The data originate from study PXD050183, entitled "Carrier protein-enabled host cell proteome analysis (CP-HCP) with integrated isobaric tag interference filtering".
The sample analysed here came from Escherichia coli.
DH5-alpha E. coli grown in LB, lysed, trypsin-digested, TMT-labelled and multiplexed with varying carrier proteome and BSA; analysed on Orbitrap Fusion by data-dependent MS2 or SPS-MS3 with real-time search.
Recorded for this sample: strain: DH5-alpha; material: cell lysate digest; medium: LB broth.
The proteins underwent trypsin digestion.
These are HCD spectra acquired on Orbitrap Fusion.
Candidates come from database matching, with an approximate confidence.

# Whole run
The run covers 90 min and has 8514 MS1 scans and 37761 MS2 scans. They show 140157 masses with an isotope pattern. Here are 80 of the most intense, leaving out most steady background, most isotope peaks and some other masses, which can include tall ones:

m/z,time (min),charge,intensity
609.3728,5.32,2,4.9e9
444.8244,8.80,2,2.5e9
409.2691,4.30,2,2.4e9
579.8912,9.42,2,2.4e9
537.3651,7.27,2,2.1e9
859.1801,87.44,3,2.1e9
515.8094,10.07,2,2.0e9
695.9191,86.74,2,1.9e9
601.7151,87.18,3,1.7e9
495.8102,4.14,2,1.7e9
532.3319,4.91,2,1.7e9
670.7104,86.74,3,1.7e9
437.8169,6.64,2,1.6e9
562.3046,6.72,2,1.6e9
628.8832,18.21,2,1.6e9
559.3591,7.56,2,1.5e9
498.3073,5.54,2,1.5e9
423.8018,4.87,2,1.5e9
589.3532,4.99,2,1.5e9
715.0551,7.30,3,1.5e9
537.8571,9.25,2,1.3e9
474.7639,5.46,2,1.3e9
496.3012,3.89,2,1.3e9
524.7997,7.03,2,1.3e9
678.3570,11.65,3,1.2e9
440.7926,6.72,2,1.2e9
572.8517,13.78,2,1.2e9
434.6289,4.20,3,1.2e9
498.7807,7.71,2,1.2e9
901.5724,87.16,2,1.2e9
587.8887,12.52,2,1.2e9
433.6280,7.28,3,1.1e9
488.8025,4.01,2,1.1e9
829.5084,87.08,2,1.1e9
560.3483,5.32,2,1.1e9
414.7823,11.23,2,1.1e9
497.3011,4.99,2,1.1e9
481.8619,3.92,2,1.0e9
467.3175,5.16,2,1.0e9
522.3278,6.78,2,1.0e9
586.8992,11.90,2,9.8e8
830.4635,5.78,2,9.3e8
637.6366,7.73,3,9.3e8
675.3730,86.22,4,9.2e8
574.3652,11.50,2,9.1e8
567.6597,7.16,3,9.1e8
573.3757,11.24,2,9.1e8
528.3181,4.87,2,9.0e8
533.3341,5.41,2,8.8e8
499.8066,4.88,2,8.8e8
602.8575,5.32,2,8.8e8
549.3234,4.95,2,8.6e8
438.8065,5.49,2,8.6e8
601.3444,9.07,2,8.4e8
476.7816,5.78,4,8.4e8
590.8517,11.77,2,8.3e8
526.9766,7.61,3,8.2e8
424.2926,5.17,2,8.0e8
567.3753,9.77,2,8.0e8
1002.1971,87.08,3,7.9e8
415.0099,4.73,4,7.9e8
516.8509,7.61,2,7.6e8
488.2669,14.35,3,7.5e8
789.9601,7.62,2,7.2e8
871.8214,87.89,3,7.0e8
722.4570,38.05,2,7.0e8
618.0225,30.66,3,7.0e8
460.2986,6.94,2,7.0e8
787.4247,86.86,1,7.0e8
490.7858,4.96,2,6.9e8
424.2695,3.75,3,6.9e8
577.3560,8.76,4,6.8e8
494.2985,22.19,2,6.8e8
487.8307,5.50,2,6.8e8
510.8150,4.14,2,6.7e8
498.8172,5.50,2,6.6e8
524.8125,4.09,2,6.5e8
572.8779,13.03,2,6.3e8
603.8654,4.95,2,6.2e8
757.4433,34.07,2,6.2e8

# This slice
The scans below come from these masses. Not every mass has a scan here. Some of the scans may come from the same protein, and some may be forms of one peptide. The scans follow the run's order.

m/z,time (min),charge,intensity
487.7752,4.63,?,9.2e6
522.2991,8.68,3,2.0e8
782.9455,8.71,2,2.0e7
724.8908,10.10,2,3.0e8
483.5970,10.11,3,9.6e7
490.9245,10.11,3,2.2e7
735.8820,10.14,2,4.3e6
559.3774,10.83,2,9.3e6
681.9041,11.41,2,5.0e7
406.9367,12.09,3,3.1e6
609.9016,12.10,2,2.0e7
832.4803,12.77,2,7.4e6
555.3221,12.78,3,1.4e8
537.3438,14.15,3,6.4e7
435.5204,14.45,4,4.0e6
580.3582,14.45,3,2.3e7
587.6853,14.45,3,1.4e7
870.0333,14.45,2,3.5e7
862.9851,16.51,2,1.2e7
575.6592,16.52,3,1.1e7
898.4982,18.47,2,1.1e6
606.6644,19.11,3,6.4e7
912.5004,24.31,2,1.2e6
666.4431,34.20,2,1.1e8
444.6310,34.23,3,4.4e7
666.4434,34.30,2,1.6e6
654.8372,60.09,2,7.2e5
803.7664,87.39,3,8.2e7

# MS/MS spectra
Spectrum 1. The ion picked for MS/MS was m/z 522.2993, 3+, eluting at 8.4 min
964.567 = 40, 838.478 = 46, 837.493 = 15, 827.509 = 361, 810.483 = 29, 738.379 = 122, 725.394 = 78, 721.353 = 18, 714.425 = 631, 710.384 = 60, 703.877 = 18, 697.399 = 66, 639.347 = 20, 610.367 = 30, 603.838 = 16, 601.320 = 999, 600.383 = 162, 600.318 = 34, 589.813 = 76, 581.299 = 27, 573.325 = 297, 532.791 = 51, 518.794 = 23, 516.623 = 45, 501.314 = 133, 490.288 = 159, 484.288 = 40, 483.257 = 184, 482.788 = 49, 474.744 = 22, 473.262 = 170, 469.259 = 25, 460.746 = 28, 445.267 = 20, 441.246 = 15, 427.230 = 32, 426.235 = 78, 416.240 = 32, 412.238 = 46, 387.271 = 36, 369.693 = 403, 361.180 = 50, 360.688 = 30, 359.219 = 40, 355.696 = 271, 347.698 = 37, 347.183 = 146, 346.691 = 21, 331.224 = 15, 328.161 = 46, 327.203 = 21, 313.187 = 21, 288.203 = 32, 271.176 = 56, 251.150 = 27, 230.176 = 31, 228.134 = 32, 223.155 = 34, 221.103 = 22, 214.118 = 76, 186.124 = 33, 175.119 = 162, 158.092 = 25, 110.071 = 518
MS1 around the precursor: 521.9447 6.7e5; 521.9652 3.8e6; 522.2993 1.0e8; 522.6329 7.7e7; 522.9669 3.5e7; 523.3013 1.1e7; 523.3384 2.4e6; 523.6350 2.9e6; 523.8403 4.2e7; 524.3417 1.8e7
Ranked matches:
* [TMT6plex]-EGGQHLNVNVLR (confidence 0.99)
From: Autonomous glycyl radical cofactor (grcA, P68067)
Ion assignments:
- Imm-H, 110.071
- y1-NH3, 158.092
- y1, 175.119
- NV-CO internal, 186.124
- NV internal, 214.118
- HL-CO internal, 223.155
- LN internal, 228.134
- HL internal, 251.150
- y2-NH3, 271.176
- y2, 288.203
- VNV internal, 313.187
- LNV internal, 327.203
- NVN internal, 328.161
- a1, 331.224
- b1, 359.219
- b5-H2O++, 360.688
- b5-NH3++, 361.180
- b5++, 369.693
- y3, 387.271
- b2, 416.240
- b6++, 426.235
- NVNV internal, 427.230
- LNVN internal, 441.246
- a3, 445.267
- b3, 473.262
- b7-NH3++, 474.744
- y8++, 482.788
- b7++, 483.257
- y4-NH3, 484.288
- y4, 501.314
- precursor-NH3+++, 516.623
- b8++, 532.791
- a4, 573.325
- b9-NH3++, 581.299
- b9++, 589.813
- y5, 600.383
- b4, 601.320
- y11++, 603.838
- b10++, 639.347
- y6-NH3, 697.399
- a5, 710.384
- y6, 714.425
- b5-NH3, 721.353
- b5, 738.379
- y7-NH3, 810.483
- y7, 827.509
- y8, 964.567

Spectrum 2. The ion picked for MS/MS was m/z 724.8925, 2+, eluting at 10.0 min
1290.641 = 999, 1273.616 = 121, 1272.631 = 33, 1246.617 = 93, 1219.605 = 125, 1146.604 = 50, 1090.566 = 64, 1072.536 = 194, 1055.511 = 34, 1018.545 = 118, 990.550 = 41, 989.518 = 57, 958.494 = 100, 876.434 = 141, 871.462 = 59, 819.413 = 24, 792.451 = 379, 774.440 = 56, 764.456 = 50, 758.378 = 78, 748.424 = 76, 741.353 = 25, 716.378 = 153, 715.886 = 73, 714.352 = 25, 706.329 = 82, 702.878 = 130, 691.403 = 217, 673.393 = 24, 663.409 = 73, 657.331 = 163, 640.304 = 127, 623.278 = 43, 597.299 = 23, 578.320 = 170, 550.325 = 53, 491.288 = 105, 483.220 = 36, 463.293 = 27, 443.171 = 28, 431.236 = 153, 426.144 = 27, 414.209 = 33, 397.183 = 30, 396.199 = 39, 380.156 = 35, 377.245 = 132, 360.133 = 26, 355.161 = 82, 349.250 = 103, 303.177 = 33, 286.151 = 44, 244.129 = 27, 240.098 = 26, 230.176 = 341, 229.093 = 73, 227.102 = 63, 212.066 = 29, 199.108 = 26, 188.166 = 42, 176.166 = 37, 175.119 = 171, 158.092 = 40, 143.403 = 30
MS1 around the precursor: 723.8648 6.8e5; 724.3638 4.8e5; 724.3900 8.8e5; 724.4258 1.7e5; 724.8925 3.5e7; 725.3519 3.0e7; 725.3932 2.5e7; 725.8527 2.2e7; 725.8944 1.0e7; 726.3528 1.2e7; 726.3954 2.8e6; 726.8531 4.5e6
Ranked matches:
* [TMT6plex]-FNSLTPEQQR (confidence 0.99)
From: Autonomous glycyl radical cofactor (grcA, P68067)
Ion assignments:
- y1-NH3, 158.092
- y1, 175.119
- TP internal, 199.108
- PE internal, 227.102
- y2-NH3, 286.151
- y2, 303.177
- PEQ internal, 355.161
- y3-NH3, 414.209
- y3, 431.236
- PEQQ internal, 483.220
- y5-NH3, 640.304
- y5, 657.331
- b4-H2O, 673.393
- b4, 691.403
- precursor-H2O++, 715.886
- precursor-NH3++, 716.378
- y6-NH3, 741.353
- y6, 758.378
- b5-H2O, 774.440
- b5, 792.451
- y7, 871.462
- y8, 958.494
- a7, 990.550
- b7, 1018.545
- y9-NH3, 1055.511
- y9, 1072.536
- b8, 1146.604

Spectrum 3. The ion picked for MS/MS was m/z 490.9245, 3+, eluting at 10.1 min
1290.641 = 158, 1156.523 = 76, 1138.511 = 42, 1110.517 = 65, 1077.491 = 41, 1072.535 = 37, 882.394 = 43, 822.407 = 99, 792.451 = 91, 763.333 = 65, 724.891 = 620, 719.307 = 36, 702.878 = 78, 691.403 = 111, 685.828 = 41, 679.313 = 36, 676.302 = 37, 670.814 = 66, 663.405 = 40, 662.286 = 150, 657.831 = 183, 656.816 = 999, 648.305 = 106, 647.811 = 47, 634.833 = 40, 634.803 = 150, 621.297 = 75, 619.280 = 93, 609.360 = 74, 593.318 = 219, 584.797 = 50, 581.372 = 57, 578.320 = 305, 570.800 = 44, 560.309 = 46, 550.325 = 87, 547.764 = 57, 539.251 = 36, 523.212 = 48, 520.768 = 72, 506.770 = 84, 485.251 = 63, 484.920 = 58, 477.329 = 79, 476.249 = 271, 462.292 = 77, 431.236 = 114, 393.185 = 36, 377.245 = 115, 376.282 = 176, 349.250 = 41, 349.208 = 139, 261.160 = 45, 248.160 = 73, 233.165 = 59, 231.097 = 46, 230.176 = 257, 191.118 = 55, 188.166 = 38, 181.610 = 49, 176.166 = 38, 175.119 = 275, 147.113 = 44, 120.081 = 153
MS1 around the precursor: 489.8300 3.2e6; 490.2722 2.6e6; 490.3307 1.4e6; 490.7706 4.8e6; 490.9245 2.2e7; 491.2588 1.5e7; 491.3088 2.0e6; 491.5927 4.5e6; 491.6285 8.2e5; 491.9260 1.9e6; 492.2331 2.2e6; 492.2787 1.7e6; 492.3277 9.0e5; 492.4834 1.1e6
Compared with scan 2, the neutral mass is about 21.98 Da heavier. The peaks in common include that scan's b4, b5, y1 and y3. Shifted by that mass: that scan's y5 to 679.313.
Ranked matches:
* [TMT6plex]-FNSLTPEQQR with a sodium ion in place of a proton (+21.982 Da); the site is not settled (confidence 0.90)
From: Autonomous glycyl radical cofactor (grcA, P68067)
Ion assignments:
- Imm-F, 120.081
- y1, 175.119
- a1, 349.250
- b1, 377.245
- y3, 431.236
- precursor-H2O+++, 484.920
- precursor-NH3+++, 485.251
- y9-NH3++, 539.251
- y9++, 547.764
- a3, 550.325
- b3-H2O, 560.309
- b3, 578.320
- y5-NH3, 662.286
- a4, 663.405
- y5, 679.313
- b4, 691.403
- y6-NH3, 763.333
- b5, 792.451
- y9-NH3, 1077.491

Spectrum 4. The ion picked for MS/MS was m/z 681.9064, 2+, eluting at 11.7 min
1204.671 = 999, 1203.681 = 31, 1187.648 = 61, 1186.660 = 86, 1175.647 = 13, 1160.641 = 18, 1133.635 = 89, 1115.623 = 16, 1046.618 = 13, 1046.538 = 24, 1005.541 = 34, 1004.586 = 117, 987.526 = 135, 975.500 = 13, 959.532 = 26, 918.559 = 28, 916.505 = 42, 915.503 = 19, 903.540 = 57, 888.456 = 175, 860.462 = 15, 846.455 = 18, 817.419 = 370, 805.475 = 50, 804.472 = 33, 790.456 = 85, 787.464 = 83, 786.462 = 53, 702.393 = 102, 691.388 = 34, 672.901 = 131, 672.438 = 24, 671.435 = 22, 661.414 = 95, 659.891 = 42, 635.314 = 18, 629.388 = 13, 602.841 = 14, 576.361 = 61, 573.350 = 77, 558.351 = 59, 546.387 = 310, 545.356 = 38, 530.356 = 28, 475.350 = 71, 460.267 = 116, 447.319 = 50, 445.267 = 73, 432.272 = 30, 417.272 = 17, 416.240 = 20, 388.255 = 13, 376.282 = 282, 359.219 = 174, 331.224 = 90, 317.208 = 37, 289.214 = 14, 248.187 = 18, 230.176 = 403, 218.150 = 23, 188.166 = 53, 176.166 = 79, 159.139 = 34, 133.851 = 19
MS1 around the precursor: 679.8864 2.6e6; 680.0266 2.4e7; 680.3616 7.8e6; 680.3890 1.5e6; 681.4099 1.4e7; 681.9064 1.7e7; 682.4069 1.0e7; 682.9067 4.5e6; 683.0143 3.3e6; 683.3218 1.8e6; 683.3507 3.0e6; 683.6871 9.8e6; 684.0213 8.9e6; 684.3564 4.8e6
Ranked matches:
* [TMT6plex]-ETLEDAVK[TMT6plex] (confidence 0.99)
From: Autonomous glycyl radical cofactor (grcA, P68067)
Ion assignments:
- a1, 331.224
- b1, 359.219
- y1, 376.282
- a2, 432.272
- b2, 460.267
- y2, 475.350
- a3, 545.356
- y3, 546.387
- b3, 573.350
- y4, 661.414
- precursor-H2O++, 672.901
- b4, 702.393
- y5, 790.456
- b5, 817.419
- a6, 860.462
- b6, 888.456
- y6, 903.540
- a7, 959.532
- b7, 987.526
- y7, 1004.586
Probable second peptide in the scan: [TMT6plex]-SQILDEAK[TMT6plex] (2+, m/z 681.41): b2 445.267, y2 447.319, b3 558.351, y3 576.361, b4 671.435, y4 691.388, b5 786.462, y5 804.472, b6 915.503

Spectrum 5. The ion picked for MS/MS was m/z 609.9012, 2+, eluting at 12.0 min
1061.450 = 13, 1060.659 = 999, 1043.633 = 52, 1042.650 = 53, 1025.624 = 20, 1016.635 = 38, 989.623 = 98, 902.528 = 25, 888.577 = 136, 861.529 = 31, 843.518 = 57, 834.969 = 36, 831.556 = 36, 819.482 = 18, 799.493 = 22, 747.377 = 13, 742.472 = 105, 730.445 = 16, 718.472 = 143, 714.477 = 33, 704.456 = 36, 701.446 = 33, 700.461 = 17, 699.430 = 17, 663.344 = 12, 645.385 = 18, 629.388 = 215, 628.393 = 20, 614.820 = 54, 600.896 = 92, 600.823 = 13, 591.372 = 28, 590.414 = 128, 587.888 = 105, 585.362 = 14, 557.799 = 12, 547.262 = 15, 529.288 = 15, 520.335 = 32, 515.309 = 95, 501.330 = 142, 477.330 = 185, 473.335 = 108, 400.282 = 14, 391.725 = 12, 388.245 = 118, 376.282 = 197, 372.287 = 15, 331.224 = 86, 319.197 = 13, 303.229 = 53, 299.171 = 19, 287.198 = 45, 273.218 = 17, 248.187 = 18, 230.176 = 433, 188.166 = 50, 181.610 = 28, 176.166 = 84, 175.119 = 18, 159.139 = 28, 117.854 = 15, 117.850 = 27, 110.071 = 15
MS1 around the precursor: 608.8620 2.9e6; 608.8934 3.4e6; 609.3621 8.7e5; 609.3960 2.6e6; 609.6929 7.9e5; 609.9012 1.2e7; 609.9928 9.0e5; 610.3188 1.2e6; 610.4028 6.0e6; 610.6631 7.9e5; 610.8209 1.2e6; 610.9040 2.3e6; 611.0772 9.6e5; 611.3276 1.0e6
Ranked matches:
* [TMT6plex]-TGIQITK[TMT6plex] (confidence 0.99)
From: Autonomous glycyl radical cofactor (grcA, P68067)
Ion assignments:
- a1, 303.229
- b1, 331.224
- y1, 376.282
- b2, 388.245
- a3, 473.335
- y2, 477.330
- b3, 501.330
- y3, 590.414
- precursor-H2O++, 600.896
- b4, 629.388
- y4-H2O, 700.461
- y4-NH3, 701.446
- a5, 714.477
- y4, 718.472
- b5, 742.472
- y5, 831.556
- b6, 843.518
- y6, 888.577

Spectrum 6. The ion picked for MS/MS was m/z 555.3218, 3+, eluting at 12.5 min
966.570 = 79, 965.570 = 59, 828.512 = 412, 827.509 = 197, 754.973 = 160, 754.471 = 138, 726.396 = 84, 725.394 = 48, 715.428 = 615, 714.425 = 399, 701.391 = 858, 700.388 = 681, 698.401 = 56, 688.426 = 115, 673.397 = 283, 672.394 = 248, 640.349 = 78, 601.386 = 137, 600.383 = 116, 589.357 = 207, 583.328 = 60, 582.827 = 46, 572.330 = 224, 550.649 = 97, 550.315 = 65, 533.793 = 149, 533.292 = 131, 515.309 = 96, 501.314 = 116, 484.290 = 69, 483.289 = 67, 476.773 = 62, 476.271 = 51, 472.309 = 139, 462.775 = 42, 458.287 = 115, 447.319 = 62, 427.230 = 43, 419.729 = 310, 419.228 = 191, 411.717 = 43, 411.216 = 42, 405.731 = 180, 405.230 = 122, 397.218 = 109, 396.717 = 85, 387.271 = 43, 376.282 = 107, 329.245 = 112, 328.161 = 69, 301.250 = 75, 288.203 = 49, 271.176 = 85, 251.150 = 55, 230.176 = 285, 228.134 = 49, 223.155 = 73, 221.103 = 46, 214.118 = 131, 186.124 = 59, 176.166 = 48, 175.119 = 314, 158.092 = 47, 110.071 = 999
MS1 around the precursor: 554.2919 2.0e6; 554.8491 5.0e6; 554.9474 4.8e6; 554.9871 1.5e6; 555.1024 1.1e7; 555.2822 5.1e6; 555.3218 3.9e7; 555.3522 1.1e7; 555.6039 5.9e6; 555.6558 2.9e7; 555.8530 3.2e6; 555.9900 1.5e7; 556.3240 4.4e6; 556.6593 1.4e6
Against scan 1, this peptide measures about 99.07 Da heavier. Recurring here: that scan's y1, y2, y3, y4, y5, y6 and y7. Shifted by that mass, divided by the ion's charge: that scan's b4 to 700.388 (b5 here), b5++ to 419.228 (b6++ here).
Ranked matches:
* [TMT6plex]-VEGGQHLNVNVLR (confidence 0.99)
From: Autonomous glycyl radical cofactor (grcA, P68067)
Ion assignments:
- Imm-H, 110.071
- y1-NH3, 158.092
- y1, 175.119
- y2-NH3, 271.176
- y2, 288.203
- NVN internal, 328.161
- y3, 387.271
- b6++, 419.228
- NVNV internal, 427.230
- y4-NH3, 484.290
- y4, 501.314
- y5, 600.383
- b5, 700.388
- y6, 714.425
- y7, 827.509

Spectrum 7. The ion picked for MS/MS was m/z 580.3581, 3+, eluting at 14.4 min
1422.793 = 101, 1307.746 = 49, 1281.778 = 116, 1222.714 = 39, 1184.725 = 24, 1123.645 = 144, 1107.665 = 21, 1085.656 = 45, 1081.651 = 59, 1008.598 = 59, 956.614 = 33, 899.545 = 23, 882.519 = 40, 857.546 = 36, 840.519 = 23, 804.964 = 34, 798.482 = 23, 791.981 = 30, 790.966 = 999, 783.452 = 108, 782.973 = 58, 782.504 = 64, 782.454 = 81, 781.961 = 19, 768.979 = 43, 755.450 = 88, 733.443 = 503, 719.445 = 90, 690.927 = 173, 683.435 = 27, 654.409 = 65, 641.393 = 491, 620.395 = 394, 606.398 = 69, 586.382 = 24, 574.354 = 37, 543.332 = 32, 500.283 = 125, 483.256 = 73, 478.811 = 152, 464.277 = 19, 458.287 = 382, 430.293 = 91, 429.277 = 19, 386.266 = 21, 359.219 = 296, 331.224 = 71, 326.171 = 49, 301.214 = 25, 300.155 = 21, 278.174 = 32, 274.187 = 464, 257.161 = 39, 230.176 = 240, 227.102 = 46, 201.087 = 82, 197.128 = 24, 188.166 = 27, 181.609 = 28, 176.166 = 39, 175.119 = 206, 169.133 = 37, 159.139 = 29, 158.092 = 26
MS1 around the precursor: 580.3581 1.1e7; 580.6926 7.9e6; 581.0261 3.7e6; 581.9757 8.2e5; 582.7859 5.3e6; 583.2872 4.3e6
Ranked matches:
* [TMT6plex]-EVPVEVK[TMT6plex]PEVR (confidence 0.99)
From: Autonomous glycyl radical cofactor (grcA, P68067)
Ion assignments:
- y1-NH3, 158.092
- VP-CO internal, 169.133
- y1, 175.119
- VP internal, 197.128
- PE internal, 227.102
- y2-NH3, 257.161
- y2, 274.187
- PVE internal, 326.171
- a1, 331.224
- b1, 359.219
- y5++, 429.277
- a2, 430.293
- b2, 458.287
- y6++, 478.811
- y4-NH3, 483.256
- y4, 500.283
- y7++, 543.332
- precursor-H2O+++, 574.354
- EVK[TMT6plex] internal, 586.382
- b7++, 620.395
- y9++, 641.393
- b4, 654.409
- EVK[TMT6plex]P internal, 683.435
- y10++, 690.927
- b9++, 733.443
- a5, 755.450
- PVEVK[TMT6plex] internal, 782.504
- b10++, 782.973
- b5, 783.452
- y5-NH3, 840.519
- y5, 857.546
- b6, 882.519
- y6, 956.614
- y7, 1085.656
- y8, 1184.725
- y9, 1281.778

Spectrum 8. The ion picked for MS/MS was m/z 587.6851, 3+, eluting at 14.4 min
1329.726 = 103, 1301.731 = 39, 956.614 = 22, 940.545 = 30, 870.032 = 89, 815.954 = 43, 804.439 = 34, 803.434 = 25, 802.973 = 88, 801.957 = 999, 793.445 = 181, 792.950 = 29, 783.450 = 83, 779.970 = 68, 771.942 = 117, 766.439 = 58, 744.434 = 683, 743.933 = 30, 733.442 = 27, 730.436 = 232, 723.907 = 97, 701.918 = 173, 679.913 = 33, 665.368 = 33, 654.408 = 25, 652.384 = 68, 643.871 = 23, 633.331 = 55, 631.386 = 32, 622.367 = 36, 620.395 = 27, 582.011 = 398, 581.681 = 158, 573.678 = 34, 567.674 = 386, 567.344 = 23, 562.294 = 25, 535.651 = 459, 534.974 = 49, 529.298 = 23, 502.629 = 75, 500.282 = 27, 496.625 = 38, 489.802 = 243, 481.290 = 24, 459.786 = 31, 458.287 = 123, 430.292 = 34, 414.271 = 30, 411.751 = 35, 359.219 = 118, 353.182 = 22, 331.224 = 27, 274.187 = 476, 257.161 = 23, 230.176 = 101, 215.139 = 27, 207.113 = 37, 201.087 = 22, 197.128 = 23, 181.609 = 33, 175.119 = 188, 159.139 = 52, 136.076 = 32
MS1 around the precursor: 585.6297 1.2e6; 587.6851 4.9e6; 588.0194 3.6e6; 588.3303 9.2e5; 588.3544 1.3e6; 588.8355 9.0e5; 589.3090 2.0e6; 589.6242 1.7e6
Compared with scan 7, this peptide measures about 21.98 Da heavier. The peaks in common include that scan's b1, b2, b4, y1, y2, y4 and y6. Shifted by that mass, divided by the ion's charge: that scan's b7++ to 631.386, b9++ to 744.434, y9++ to 652.384, y10++ to 701.918.
Ranked matches:
* [TMT6plex]-EVPVEVK[TMT6plex]PEVR and a sodium ion in place of a proton (+21.982 Da), position not fixed by the fragments (confidence 0.90)
From: Autonomous glycyl radical cofactor (grcA, P68067)
Ion assignments:
- y1, 175.119
- y2-NH3, 257.161
- y2, 274.187
- a1, 331.224
- b1, 359.219
- a2, 430.292
- b2, 458.287
- y4, 500.282
- precursor-H2O+++, 581.681
- precursor-NH3+++, 582.011
- b7-H2O++, 622.367
- b7++, 631.386
- y9-NH3++, 643.871
- y9++, 652.384
- b4, 654.408
- b8++, 679.913
- y10++, 701.918
- b9++, 744.434
- y6, 956.614

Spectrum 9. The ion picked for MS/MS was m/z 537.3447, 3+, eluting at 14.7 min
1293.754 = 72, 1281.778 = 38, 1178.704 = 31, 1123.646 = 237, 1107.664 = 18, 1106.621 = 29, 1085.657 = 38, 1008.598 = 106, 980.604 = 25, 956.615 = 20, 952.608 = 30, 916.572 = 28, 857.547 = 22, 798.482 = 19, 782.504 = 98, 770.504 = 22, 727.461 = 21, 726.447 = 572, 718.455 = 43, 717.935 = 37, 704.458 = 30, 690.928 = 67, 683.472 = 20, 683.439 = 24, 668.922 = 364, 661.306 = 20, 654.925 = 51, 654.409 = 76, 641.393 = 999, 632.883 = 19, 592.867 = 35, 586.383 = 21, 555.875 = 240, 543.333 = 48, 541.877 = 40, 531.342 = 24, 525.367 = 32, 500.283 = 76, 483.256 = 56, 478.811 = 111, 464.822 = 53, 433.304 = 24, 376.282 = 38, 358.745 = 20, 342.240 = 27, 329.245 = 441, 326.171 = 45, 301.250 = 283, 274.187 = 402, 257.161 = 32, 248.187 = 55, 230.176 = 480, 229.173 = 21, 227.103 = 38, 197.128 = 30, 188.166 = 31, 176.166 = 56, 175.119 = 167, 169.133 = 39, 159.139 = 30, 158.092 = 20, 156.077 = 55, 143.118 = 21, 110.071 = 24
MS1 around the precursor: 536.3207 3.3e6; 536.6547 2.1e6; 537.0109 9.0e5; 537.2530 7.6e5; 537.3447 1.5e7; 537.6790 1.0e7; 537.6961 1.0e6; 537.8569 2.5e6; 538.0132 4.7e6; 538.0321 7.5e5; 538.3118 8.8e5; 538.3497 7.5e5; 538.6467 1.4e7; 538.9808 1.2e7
Relative to scan 7, the neutral mass is about 129.04 Da lighter. Recurring here: scan 7's y4, y5, y6, y6++, y7, y7++, y9 and y9++. Shifted by that mass, divided by the ion's charge: that scan's b2 to 329.245 (b1 here), b4 to 525.367 (b3 here), b5 to 654.409 (b4 here), b7++ to 555.875 (b6++ here), b9++ to 668.922 (b8++ here).
Ranked matches:
* [TMT6plex]-VPVEVK[TMT6plex]PEVR (confidence 0.99)
From: Autonomous glycyl radical cofactor (grcA, P68067)
Ion assignments:
- y1-NH3, 158.092
- PV-CO internal, 169.133
- y1, 175.119
- PV internal, 197.128
- PE internal, 227.103
- y2-NH3, 257.161
- y2, 274.187
- a1, 301.250
- PVE internal, 326.171
- b1, 329.245
- y6++, 478.811
- y4-NH3, 483.256
- y4, 500.283
- b3, 525.367
- precursor-H2O+++, 531.342
- y7++, 543.333
- b6++, 555.875
- EVK[TMT6plex] internal, 586.383
- y8++, 592.867
- y9-NH3++, 632.883
- y9++, 641.393
- b4, 654.409
- b8++, 668.922
- b9++, 718.455
- PVEVK[TMT6plex] internal, 782.504
- y5, 857.547
- y6, 956.615
- y7, 1085.657
- y9, 1281.778

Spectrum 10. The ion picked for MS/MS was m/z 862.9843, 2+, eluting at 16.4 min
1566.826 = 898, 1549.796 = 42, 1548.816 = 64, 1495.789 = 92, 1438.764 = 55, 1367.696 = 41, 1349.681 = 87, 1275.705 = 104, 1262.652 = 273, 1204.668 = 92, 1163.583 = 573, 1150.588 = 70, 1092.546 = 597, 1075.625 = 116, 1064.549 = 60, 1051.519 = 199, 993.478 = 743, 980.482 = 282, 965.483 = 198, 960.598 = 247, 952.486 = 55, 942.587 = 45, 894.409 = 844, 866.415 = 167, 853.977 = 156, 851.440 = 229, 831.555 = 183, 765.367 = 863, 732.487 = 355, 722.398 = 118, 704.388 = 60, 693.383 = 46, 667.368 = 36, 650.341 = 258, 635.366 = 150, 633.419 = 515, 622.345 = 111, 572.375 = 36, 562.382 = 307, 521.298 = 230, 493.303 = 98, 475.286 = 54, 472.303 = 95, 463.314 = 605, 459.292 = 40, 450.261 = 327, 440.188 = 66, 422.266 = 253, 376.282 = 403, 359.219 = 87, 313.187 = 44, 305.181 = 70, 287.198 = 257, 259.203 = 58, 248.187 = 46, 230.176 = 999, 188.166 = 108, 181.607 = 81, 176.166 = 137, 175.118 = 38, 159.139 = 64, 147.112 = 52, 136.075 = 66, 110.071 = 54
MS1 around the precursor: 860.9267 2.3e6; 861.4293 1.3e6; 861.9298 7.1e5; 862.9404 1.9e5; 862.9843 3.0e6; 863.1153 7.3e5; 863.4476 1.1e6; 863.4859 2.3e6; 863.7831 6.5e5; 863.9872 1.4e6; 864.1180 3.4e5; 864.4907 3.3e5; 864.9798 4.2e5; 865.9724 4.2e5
Ranked matches:
* [TMT6plex]-GYAEDEVVAVSK[TMT6plex] (confidence 0.99)
From: Autonomous glycyl radical cofactor (grcA, P68067)
Ion assignments:
- Imm-Y, 136.075
- b1, 287.198
- y1, 376.282
- a2, 422.266
- b2, 450.261
- y2, 463.314
- a3, 493.303
- b3, 521.298
- y3, 562.382
- a4, 622.345
- y4, 633.419
- b4, 650.341
- y5, 732.487
- b5, 765.367
- y6, 831.555
- precursor-H2O++, 853.977
- a6, 866.415
- b6, 894.409
- y7-H2O, 942.587
- y7, 960.598
- a7, 965.483
- b7, 993.478
- a8, 1064.549
- y8, 1075.625
- b8, 1092.546
- b9, 1163.583
- y9, 1204.668
- b10, 1262.652
- y10, 1275.705
- b11, 1349.681
- y11, 1438.764

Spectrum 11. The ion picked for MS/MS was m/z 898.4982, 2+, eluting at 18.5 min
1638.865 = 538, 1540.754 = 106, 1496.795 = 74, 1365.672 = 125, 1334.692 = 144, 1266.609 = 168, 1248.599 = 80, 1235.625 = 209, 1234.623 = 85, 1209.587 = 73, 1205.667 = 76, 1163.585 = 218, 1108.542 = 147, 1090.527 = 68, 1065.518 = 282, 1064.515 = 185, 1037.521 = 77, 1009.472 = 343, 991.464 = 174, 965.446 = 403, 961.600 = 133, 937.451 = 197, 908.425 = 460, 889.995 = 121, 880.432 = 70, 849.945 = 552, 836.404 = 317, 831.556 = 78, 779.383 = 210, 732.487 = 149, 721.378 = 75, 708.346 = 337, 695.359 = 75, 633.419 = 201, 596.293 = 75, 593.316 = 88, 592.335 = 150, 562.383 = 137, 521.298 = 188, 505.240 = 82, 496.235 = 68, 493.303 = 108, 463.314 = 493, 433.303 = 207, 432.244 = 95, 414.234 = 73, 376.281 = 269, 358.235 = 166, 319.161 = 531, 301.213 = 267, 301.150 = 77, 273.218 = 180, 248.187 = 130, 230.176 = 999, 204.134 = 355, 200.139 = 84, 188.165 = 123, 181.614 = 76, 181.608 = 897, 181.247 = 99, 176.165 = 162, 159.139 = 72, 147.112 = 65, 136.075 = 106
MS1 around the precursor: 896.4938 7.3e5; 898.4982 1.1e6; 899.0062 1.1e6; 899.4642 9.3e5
Against scan 10, this peptide measures about 71.03 Da heavier. Shared peaks include that scan's y1, y2, y3, y4, y5 and y6. Moved by the same mass: scan 10's b1 to 358.235 (b2 here), b2 to 521.298 (b3 here), b3 to 592.335 (b4 here), b4 to 721.378 (b5 here), b5 to 836.404 (b6 here).
Ranked matches:
* [TMT6plex]-AGYAEDEVVAVSK[TMT6plex] (confidence 0.99)
From: Autonomous glycyl radical cofactor (grcA, P68067)
Ion assignments:
- Imm-Y, 136.075
- a1, 273.218
- b1, 301.213
- b2, 358.235
- y1, 376.281
- y2, 463.314
- a3, 493.303
- b3, 521.298
- y3, 562.383
- b4, 592.335
- y4, 633.419
- b5, 721.378
- y5, 732.487
- y6, 831.556
- b6, 836.404
- precursor-NH3++, 889.995
- a7, 937.451
- b7, 965.446
- b8, 1064.515
- b9, 1163.585
- b10, 1234.623

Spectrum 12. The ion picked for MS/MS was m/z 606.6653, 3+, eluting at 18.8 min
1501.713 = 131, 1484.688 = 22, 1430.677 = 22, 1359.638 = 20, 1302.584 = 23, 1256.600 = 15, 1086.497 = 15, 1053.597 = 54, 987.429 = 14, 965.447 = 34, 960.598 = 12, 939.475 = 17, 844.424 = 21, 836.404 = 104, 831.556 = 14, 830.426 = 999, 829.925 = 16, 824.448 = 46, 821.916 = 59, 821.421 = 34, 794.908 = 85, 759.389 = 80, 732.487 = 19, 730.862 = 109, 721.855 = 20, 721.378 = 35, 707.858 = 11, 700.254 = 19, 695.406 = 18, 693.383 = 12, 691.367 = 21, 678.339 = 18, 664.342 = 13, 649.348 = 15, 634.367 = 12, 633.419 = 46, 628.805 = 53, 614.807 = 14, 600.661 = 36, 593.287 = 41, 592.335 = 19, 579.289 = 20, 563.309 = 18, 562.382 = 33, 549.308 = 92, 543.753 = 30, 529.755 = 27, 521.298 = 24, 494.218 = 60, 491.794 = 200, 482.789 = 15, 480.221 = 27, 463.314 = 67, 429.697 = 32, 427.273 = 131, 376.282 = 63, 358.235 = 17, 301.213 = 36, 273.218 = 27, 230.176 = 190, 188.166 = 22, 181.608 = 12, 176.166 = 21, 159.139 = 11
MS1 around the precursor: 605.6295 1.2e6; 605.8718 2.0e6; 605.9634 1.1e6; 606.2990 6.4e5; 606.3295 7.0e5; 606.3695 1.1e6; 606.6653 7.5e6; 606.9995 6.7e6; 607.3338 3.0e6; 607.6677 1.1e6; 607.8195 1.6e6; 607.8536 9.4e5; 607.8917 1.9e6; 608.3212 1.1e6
Against scan 11, the neutral mass is about 21.99 Da heavier. The peaks in common include that scan's b5, b6, y1, y2, y3, y4, y5 and y6. Shifted by that mass: scan 11's b7 to 987.429, b8 to 1086.497, b10 to 1256.600.
Ranked matches:
* [TMT6plex]-AGYAEDEVVAVSK[TMT6plex] with a sodium ion in place of a proton (+21.982 Da) (unlocalised) (confidence 0.90)
From: Autonomous glycyl radical cofactor (grcA, P68067)
Ion assignments:
- a1, 273.218
- b1, 301.213
- b2, 358.235
- y1, 376.282
- y2, 463.314
- y7-H2O++, 482.789
- y7++, 491.794
- b3, 521.298
- y8++, 549.308
- y3, 562.382
- b4, 592.335
- precursor-H2O+++, 600.661
- y4, 633.419
- y10++, 649.348
- a5, 693.383
- b5, 721.378
- y5, 732.487
- y12++, 759.389
- y6, 831.556
- b6, 836.404
- b7, 987.429
- b8, 1086.497
- b10, 1256.600

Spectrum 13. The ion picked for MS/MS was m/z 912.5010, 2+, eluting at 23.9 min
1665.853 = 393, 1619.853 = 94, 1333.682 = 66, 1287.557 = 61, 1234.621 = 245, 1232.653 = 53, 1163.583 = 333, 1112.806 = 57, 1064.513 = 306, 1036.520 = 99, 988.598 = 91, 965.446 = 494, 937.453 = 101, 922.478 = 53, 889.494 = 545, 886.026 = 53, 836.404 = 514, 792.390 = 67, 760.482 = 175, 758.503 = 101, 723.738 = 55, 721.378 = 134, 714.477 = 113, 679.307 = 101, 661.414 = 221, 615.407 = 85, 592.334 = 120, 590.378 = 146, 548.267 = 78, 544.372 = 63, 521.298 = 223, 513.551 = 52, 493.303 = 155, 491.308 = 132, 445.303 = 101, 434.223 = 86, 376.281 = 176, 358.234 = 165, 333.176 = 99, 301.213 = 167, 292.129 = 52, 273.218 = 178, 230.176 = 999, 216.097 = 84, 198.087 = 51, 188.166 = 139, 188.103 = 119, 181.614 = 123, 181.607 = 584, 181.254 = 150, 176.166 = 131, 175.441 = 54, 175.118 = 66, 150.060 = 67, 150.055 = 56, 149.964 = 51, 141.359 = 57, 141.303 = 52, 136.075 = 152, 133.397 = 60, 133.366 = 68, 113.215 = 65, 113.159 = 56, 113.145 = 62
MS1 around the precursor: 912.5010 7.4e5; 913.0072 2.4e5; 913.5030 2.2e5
Relative to scan 11, this peptide measures about 28.01 Da heavier. The peaks in common include scan 11's b4, b5, b6, b7, b8, b9, b10 and y1. Shifted by that mass: scan 11's y2 to 491.308, y3 to 590.378, y4 to 661.414, y5 to 760.482.
Ranked matches:
* [TMT6plex]-AGYAEDEVVAVS[Formyl]K[TMT6plex] (confidence 0.90)
From: Autonomous glycyl radical cofactor (grcA, P68067)
Ion assignments:
- Imm-Y, 136.075
- a1, 273.218
- GYA internal, 292.129
- b1, 301.213
- b2, 358.234
- y1, 376.281
- y2, 491.308
- a3, 493.303
- b3, 521.298
- y3, 590.378
- b4, 592.334
- y4, 661.414
- b5, 721.378
- y5, 760.482
- b6, 836.404
- a7, 937.453
- b7, 965.446
- y7, 988.598
- a8, 1036.520
- b8, 1064.513
- b9, 1163.583
- y9, 1232.653
- b10, 1234.621
- b11, 1333.682

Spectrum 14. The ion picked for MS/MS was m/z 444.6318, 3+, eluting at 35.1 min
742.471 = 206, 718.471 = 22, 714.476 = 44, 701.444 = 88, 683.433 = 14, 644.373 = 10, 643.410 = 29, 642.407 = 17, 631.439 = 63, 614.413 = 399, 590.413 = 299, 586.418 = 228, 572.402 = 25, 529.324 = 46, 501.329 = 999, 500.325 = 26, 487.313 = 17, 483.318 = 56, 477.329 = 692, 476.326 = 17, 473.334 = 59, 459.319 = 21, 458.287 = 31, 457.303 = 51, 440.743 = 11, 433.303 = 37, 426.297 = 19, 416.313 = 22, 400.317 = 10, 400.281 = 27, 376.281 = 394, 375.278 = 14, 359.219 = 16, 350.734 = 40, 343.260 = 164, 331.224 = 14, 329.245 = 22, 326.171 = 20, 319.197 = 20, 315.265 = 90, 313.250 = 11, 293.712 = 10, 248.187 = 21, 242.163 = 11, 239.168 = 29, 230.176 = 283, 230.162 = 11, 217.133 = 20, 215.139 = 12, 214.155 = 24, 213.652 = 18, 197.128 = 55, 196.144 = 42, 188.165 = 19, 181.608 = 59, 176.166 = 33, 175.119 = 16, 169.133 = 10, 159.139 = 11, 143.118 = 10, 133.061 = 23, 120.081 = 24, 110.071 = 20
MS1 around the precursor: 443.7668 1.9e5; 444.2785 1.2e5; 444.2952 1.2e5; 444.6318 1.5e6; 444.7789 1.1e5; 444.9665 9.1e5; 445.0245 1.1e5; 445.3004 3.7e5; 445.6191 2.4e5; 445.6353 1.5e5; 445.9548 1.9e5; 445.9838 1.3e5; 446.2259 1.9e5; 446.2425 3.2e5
Relative to scan 5, this peptide measures about 113.09 Da heavier. The peaks in common include that scan's y1, y2, y3 and y4. Moved by the same mass: scan 5's b2 to 501.329 (b3 here), b3 to 614.413 (b4 here), b4 to 742.471 (b5 here).
Ranked matches:
* [TMT6plex]-ITGIQITK[TMT6plex] (confidence 0.99)
From: Autonomous glycyl radical cofactor (grcA, P68067)
Ion assignments:
- y2-H2O++, 230.162
- y2++, 239.168
- a1, 315.265
- b1, 343.260
- y4-H2O++, 350.734
- y1, 376.281
- a2, 416.313
- b2-H2O, 426.297
- y2-H2O, 459.319
- a3, 473.334
- y2, 477.329
- b3-H2O, 483.318
- b3, 501.329
- y3-H2O, 572.402
- a4, 586.418
- y3, 590.413
- b4, 614.413
- y4-NH3, 701.444
- a5, 714.476
- y4, 718.471
- b5, 742.471

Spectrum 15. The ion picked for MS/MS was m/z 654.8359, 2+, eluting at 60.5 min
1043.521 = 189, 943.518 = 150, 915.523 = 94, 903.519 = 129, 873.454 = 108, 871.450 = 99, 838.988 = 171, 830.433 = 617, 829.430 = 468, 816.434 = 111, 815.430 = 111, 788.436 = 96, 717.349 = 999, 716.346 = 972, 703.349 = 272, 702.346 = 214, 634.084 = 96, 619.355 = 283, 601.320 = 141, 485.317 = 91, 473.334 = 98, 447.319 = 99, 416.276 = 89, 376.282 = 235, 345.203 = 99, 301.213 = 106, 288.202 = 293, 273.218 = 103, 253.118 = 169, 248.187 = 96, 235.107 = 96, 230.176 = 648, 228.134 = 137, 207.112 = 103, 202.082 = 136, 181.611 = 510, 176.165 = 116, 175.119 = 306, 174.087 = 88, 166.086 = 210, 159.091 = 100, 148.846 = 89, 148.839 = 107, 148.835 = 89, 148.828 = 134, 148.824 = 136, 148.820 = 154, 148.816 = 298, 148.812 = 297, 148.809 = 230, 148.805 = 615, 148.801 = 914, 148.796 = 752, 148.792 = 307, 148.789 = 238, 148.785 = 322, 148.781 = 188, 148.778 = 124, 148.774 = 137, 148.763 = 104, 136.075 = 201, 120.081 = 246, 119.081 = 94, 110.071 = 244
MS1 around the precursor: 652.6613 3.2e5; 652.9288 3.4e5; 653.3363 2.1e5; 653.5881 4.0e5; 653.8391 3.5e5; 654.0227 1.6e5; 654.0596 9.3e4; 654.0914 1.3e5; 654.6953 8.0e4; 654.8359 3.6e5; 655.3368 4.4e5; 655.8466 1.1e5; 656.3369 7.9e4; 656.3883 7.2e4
Ranked matches:
* [TMT6plex]-AANDDLLNSF (confidence 0.99)
From: Autonomous glycyl radical cofactor (grcA, P68067)
Ion assignments:
- Imm-F, 120.081
- y1, 166.086
- y2-H2O, 235.107
- y2, 253.118
- a1, 273.218
- b1, 301.213
- b4, 601.320
- b5, 716.346
- b6, 829.430

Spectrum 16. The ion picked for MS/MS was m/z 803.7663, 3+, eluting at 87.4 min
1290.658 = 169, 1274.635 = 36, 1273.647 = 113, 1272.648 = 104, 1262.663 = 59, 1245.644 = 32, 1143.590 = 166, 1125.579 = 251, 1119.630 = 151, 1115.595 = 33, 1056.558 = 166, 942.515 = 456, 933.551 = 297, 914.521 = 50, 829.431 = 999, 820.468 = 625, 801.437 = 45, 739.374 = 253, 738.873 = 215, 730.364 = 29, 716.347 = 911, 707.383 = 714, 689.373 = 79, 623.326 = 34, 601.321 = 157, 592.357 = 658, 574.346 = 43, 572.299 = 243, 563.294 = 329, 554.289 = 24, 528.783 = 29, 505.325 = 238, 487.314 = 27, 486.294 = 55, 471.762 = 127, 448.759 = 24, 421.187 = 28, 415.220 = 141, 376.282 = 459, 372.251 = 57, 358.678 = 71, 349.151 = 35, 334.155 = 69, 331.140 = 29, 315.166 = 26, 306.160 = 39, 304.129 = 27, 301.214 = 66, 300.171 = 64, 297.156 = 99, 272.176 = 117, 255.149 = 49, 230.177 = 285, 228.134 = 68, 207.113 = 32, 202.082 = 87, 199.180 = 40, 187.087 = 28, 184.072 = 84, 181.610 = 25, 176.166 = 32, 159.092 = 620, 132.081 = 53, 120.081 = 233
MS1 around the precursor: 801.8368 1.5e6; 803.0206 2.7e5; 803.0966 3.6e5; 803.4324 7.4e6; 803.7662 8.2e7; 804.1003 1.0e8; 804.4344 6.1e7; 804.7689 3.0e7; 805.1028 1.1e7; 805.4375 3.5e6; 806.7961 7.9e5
Compared with scan 15, the neutral mass is about 1100.62 Da heavier. Shared peaks include scan 15's b1, b4, b5 and b6.
Ranked matches:
* [TMT6plex]-AANDDLLNSFWLLDSEK[TMT6plex] (confidence 0.99)
From: Autonomous glycyl radical cofactor (grcA, P68067)
Ion assignments:
- Imm-F, 120.081
- Imm-W, 159.092
- NS-H2O internal, 184.072
- NS internal, 202.082
- LN internal, 228.134
- WL-CO internal, 272.176
- LNS-H2O internal, 297.156
- WL internal, 300.171
- b1, 301.214
- FW-CO internal, 306.160
- LNS internal, 315.166
- NSF-H2O internal, 331.140
- FW internal, 334.155
- NSF internal, 349.151
- b2, 372.251
- y1, 376.282
- SFW internal, 421.187
- b3, 486.294
- y2-H2O, 487.314
- y2, 505.325
- y3-H2O, 574.346
- y3, 592.357
- b4, 601.321
- y4-H2O, 689.373
- y4, 707.383
- b5, 716.347
- a6, 801.437
- y5, 820.468
- b6, 829.431
- a7, 914.521
- y6, 933.551
- b7, 942.515
- b8, 1056.558
- a9, 1115.595
- y7, 1119.630
- b9-H2O, 1125.579
- b9, 1143.590
- a10, 1262.663
- b10-H2O, 1272.648
- b10-NH3, 1273.647
- b10, 1290.658

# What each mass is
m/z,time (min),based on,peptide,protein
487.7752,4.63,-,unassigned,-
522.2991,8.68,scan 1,[TMT6plex]-EGGQHLNVNVLR,grcA
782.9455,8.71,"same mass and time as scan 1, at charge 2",[TMT6plex]-EGGQHLNVNVLR,grcA
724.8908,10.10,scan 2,[TMT6plex]-FNSLTPEQQR,grcA
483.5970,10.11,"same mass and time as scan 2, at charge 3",[TMT6plex]-FNSLTPEQQR,grcA
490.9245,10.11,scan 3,[TMT6plex]-FNSLTPEQQR + a sodium ion in place of a proton (+21.982 Da) (site open),grcA
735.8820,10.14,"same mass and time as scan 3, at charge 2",[TMT6plex]-FNSLTPEQQR with a sodium ion in place of a proton (+21.982 Da); the site is not settled,grcA
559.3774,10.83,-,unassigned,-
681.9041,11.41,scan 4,[TMT6plex]-ETLEDAVK[TMT6plex],grcA
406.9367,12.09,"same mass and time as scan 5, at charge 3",[TMT6plex]-TGIQITK[TMT6plex],grcA
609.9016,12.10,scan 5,[TMT6plex]-TGIQITK[TMT6plex],grcA
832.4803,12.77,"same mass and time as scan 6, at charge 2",[TMT6plex]-VEGGQHLNVNVLR,grcA
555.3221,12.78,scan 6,[TMT6plex]-VEGGQHLNVNVLR,grcA
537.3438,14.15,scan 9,[TMT6plex]-VPVEVK[TMT6plex]PEVR,grcA
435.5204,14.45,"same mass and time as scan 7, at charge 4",[TMT6plex]-EVPVEVK[TMT6plex]PEVR,grcA
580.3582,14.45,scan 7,[TMT6plex]-EVPVEVK[TMT6plex]PEVR,grcA
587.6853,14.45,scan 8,"[TMT6plex]-EVPVEVK[TMT6plex]PEVR plus a sodium ion in place of a proton (+21.982 Da), site not determined",grcA
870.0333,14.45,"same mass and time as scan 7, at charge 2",[TMT6plex]-EVPVEVK[TMT6plex]PEVR,grcA
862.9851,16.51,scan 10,[TMT6plex]-GYAEDEVVAVSK[TMT6plex],grcA
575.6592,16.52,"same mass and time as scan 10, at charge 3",[TMT6plex]-GYAEDEVVAVSK[TMT6plex],grcA
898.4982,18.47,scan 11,[TMT6plex]-AGYAEDEVVAVSK[TMT6plex],grcA
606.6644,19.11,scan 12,"[TMT6plex]-AGYAEDEVVAVSK[TMT6plex] plus a sodium ion in place of a proton (+21.982 Da), site not determined",grcA
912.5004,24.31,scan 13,[TMT6plex]-AGYAEDEVVAVS[Formyl]K[TMT6plex],grcA
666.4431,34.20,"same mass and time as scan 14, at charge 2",[TMT6plex]-ITGIQITK[TMT6plex],grcA
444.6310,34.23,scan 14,[TMT6plex]-ITGIQITK[TMT6plex],grcA
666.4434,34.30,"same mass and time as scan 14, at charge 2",[TMT6plex]-ITGIQITK[TMT6plex],grcA
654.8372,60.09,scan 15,[TMT6plex]-AANDDLLNSF,grcA
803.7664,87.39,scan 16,[TMT6plex]-AANDDLLNSFWLLDSEK[TMT6plex],grcA

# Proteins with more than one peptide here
- Scans 1, 2, 3, 4, 5, 6, 7, 8, 9, 10, 11, 12, 13, 14, 15 and 16: 12 peptides of Autonomous glycyl radical cofactor (grcA, P68067). These scans cover residues 2-26, 36-48, 56-79, 81-88 and 107-116 of its 127 residues.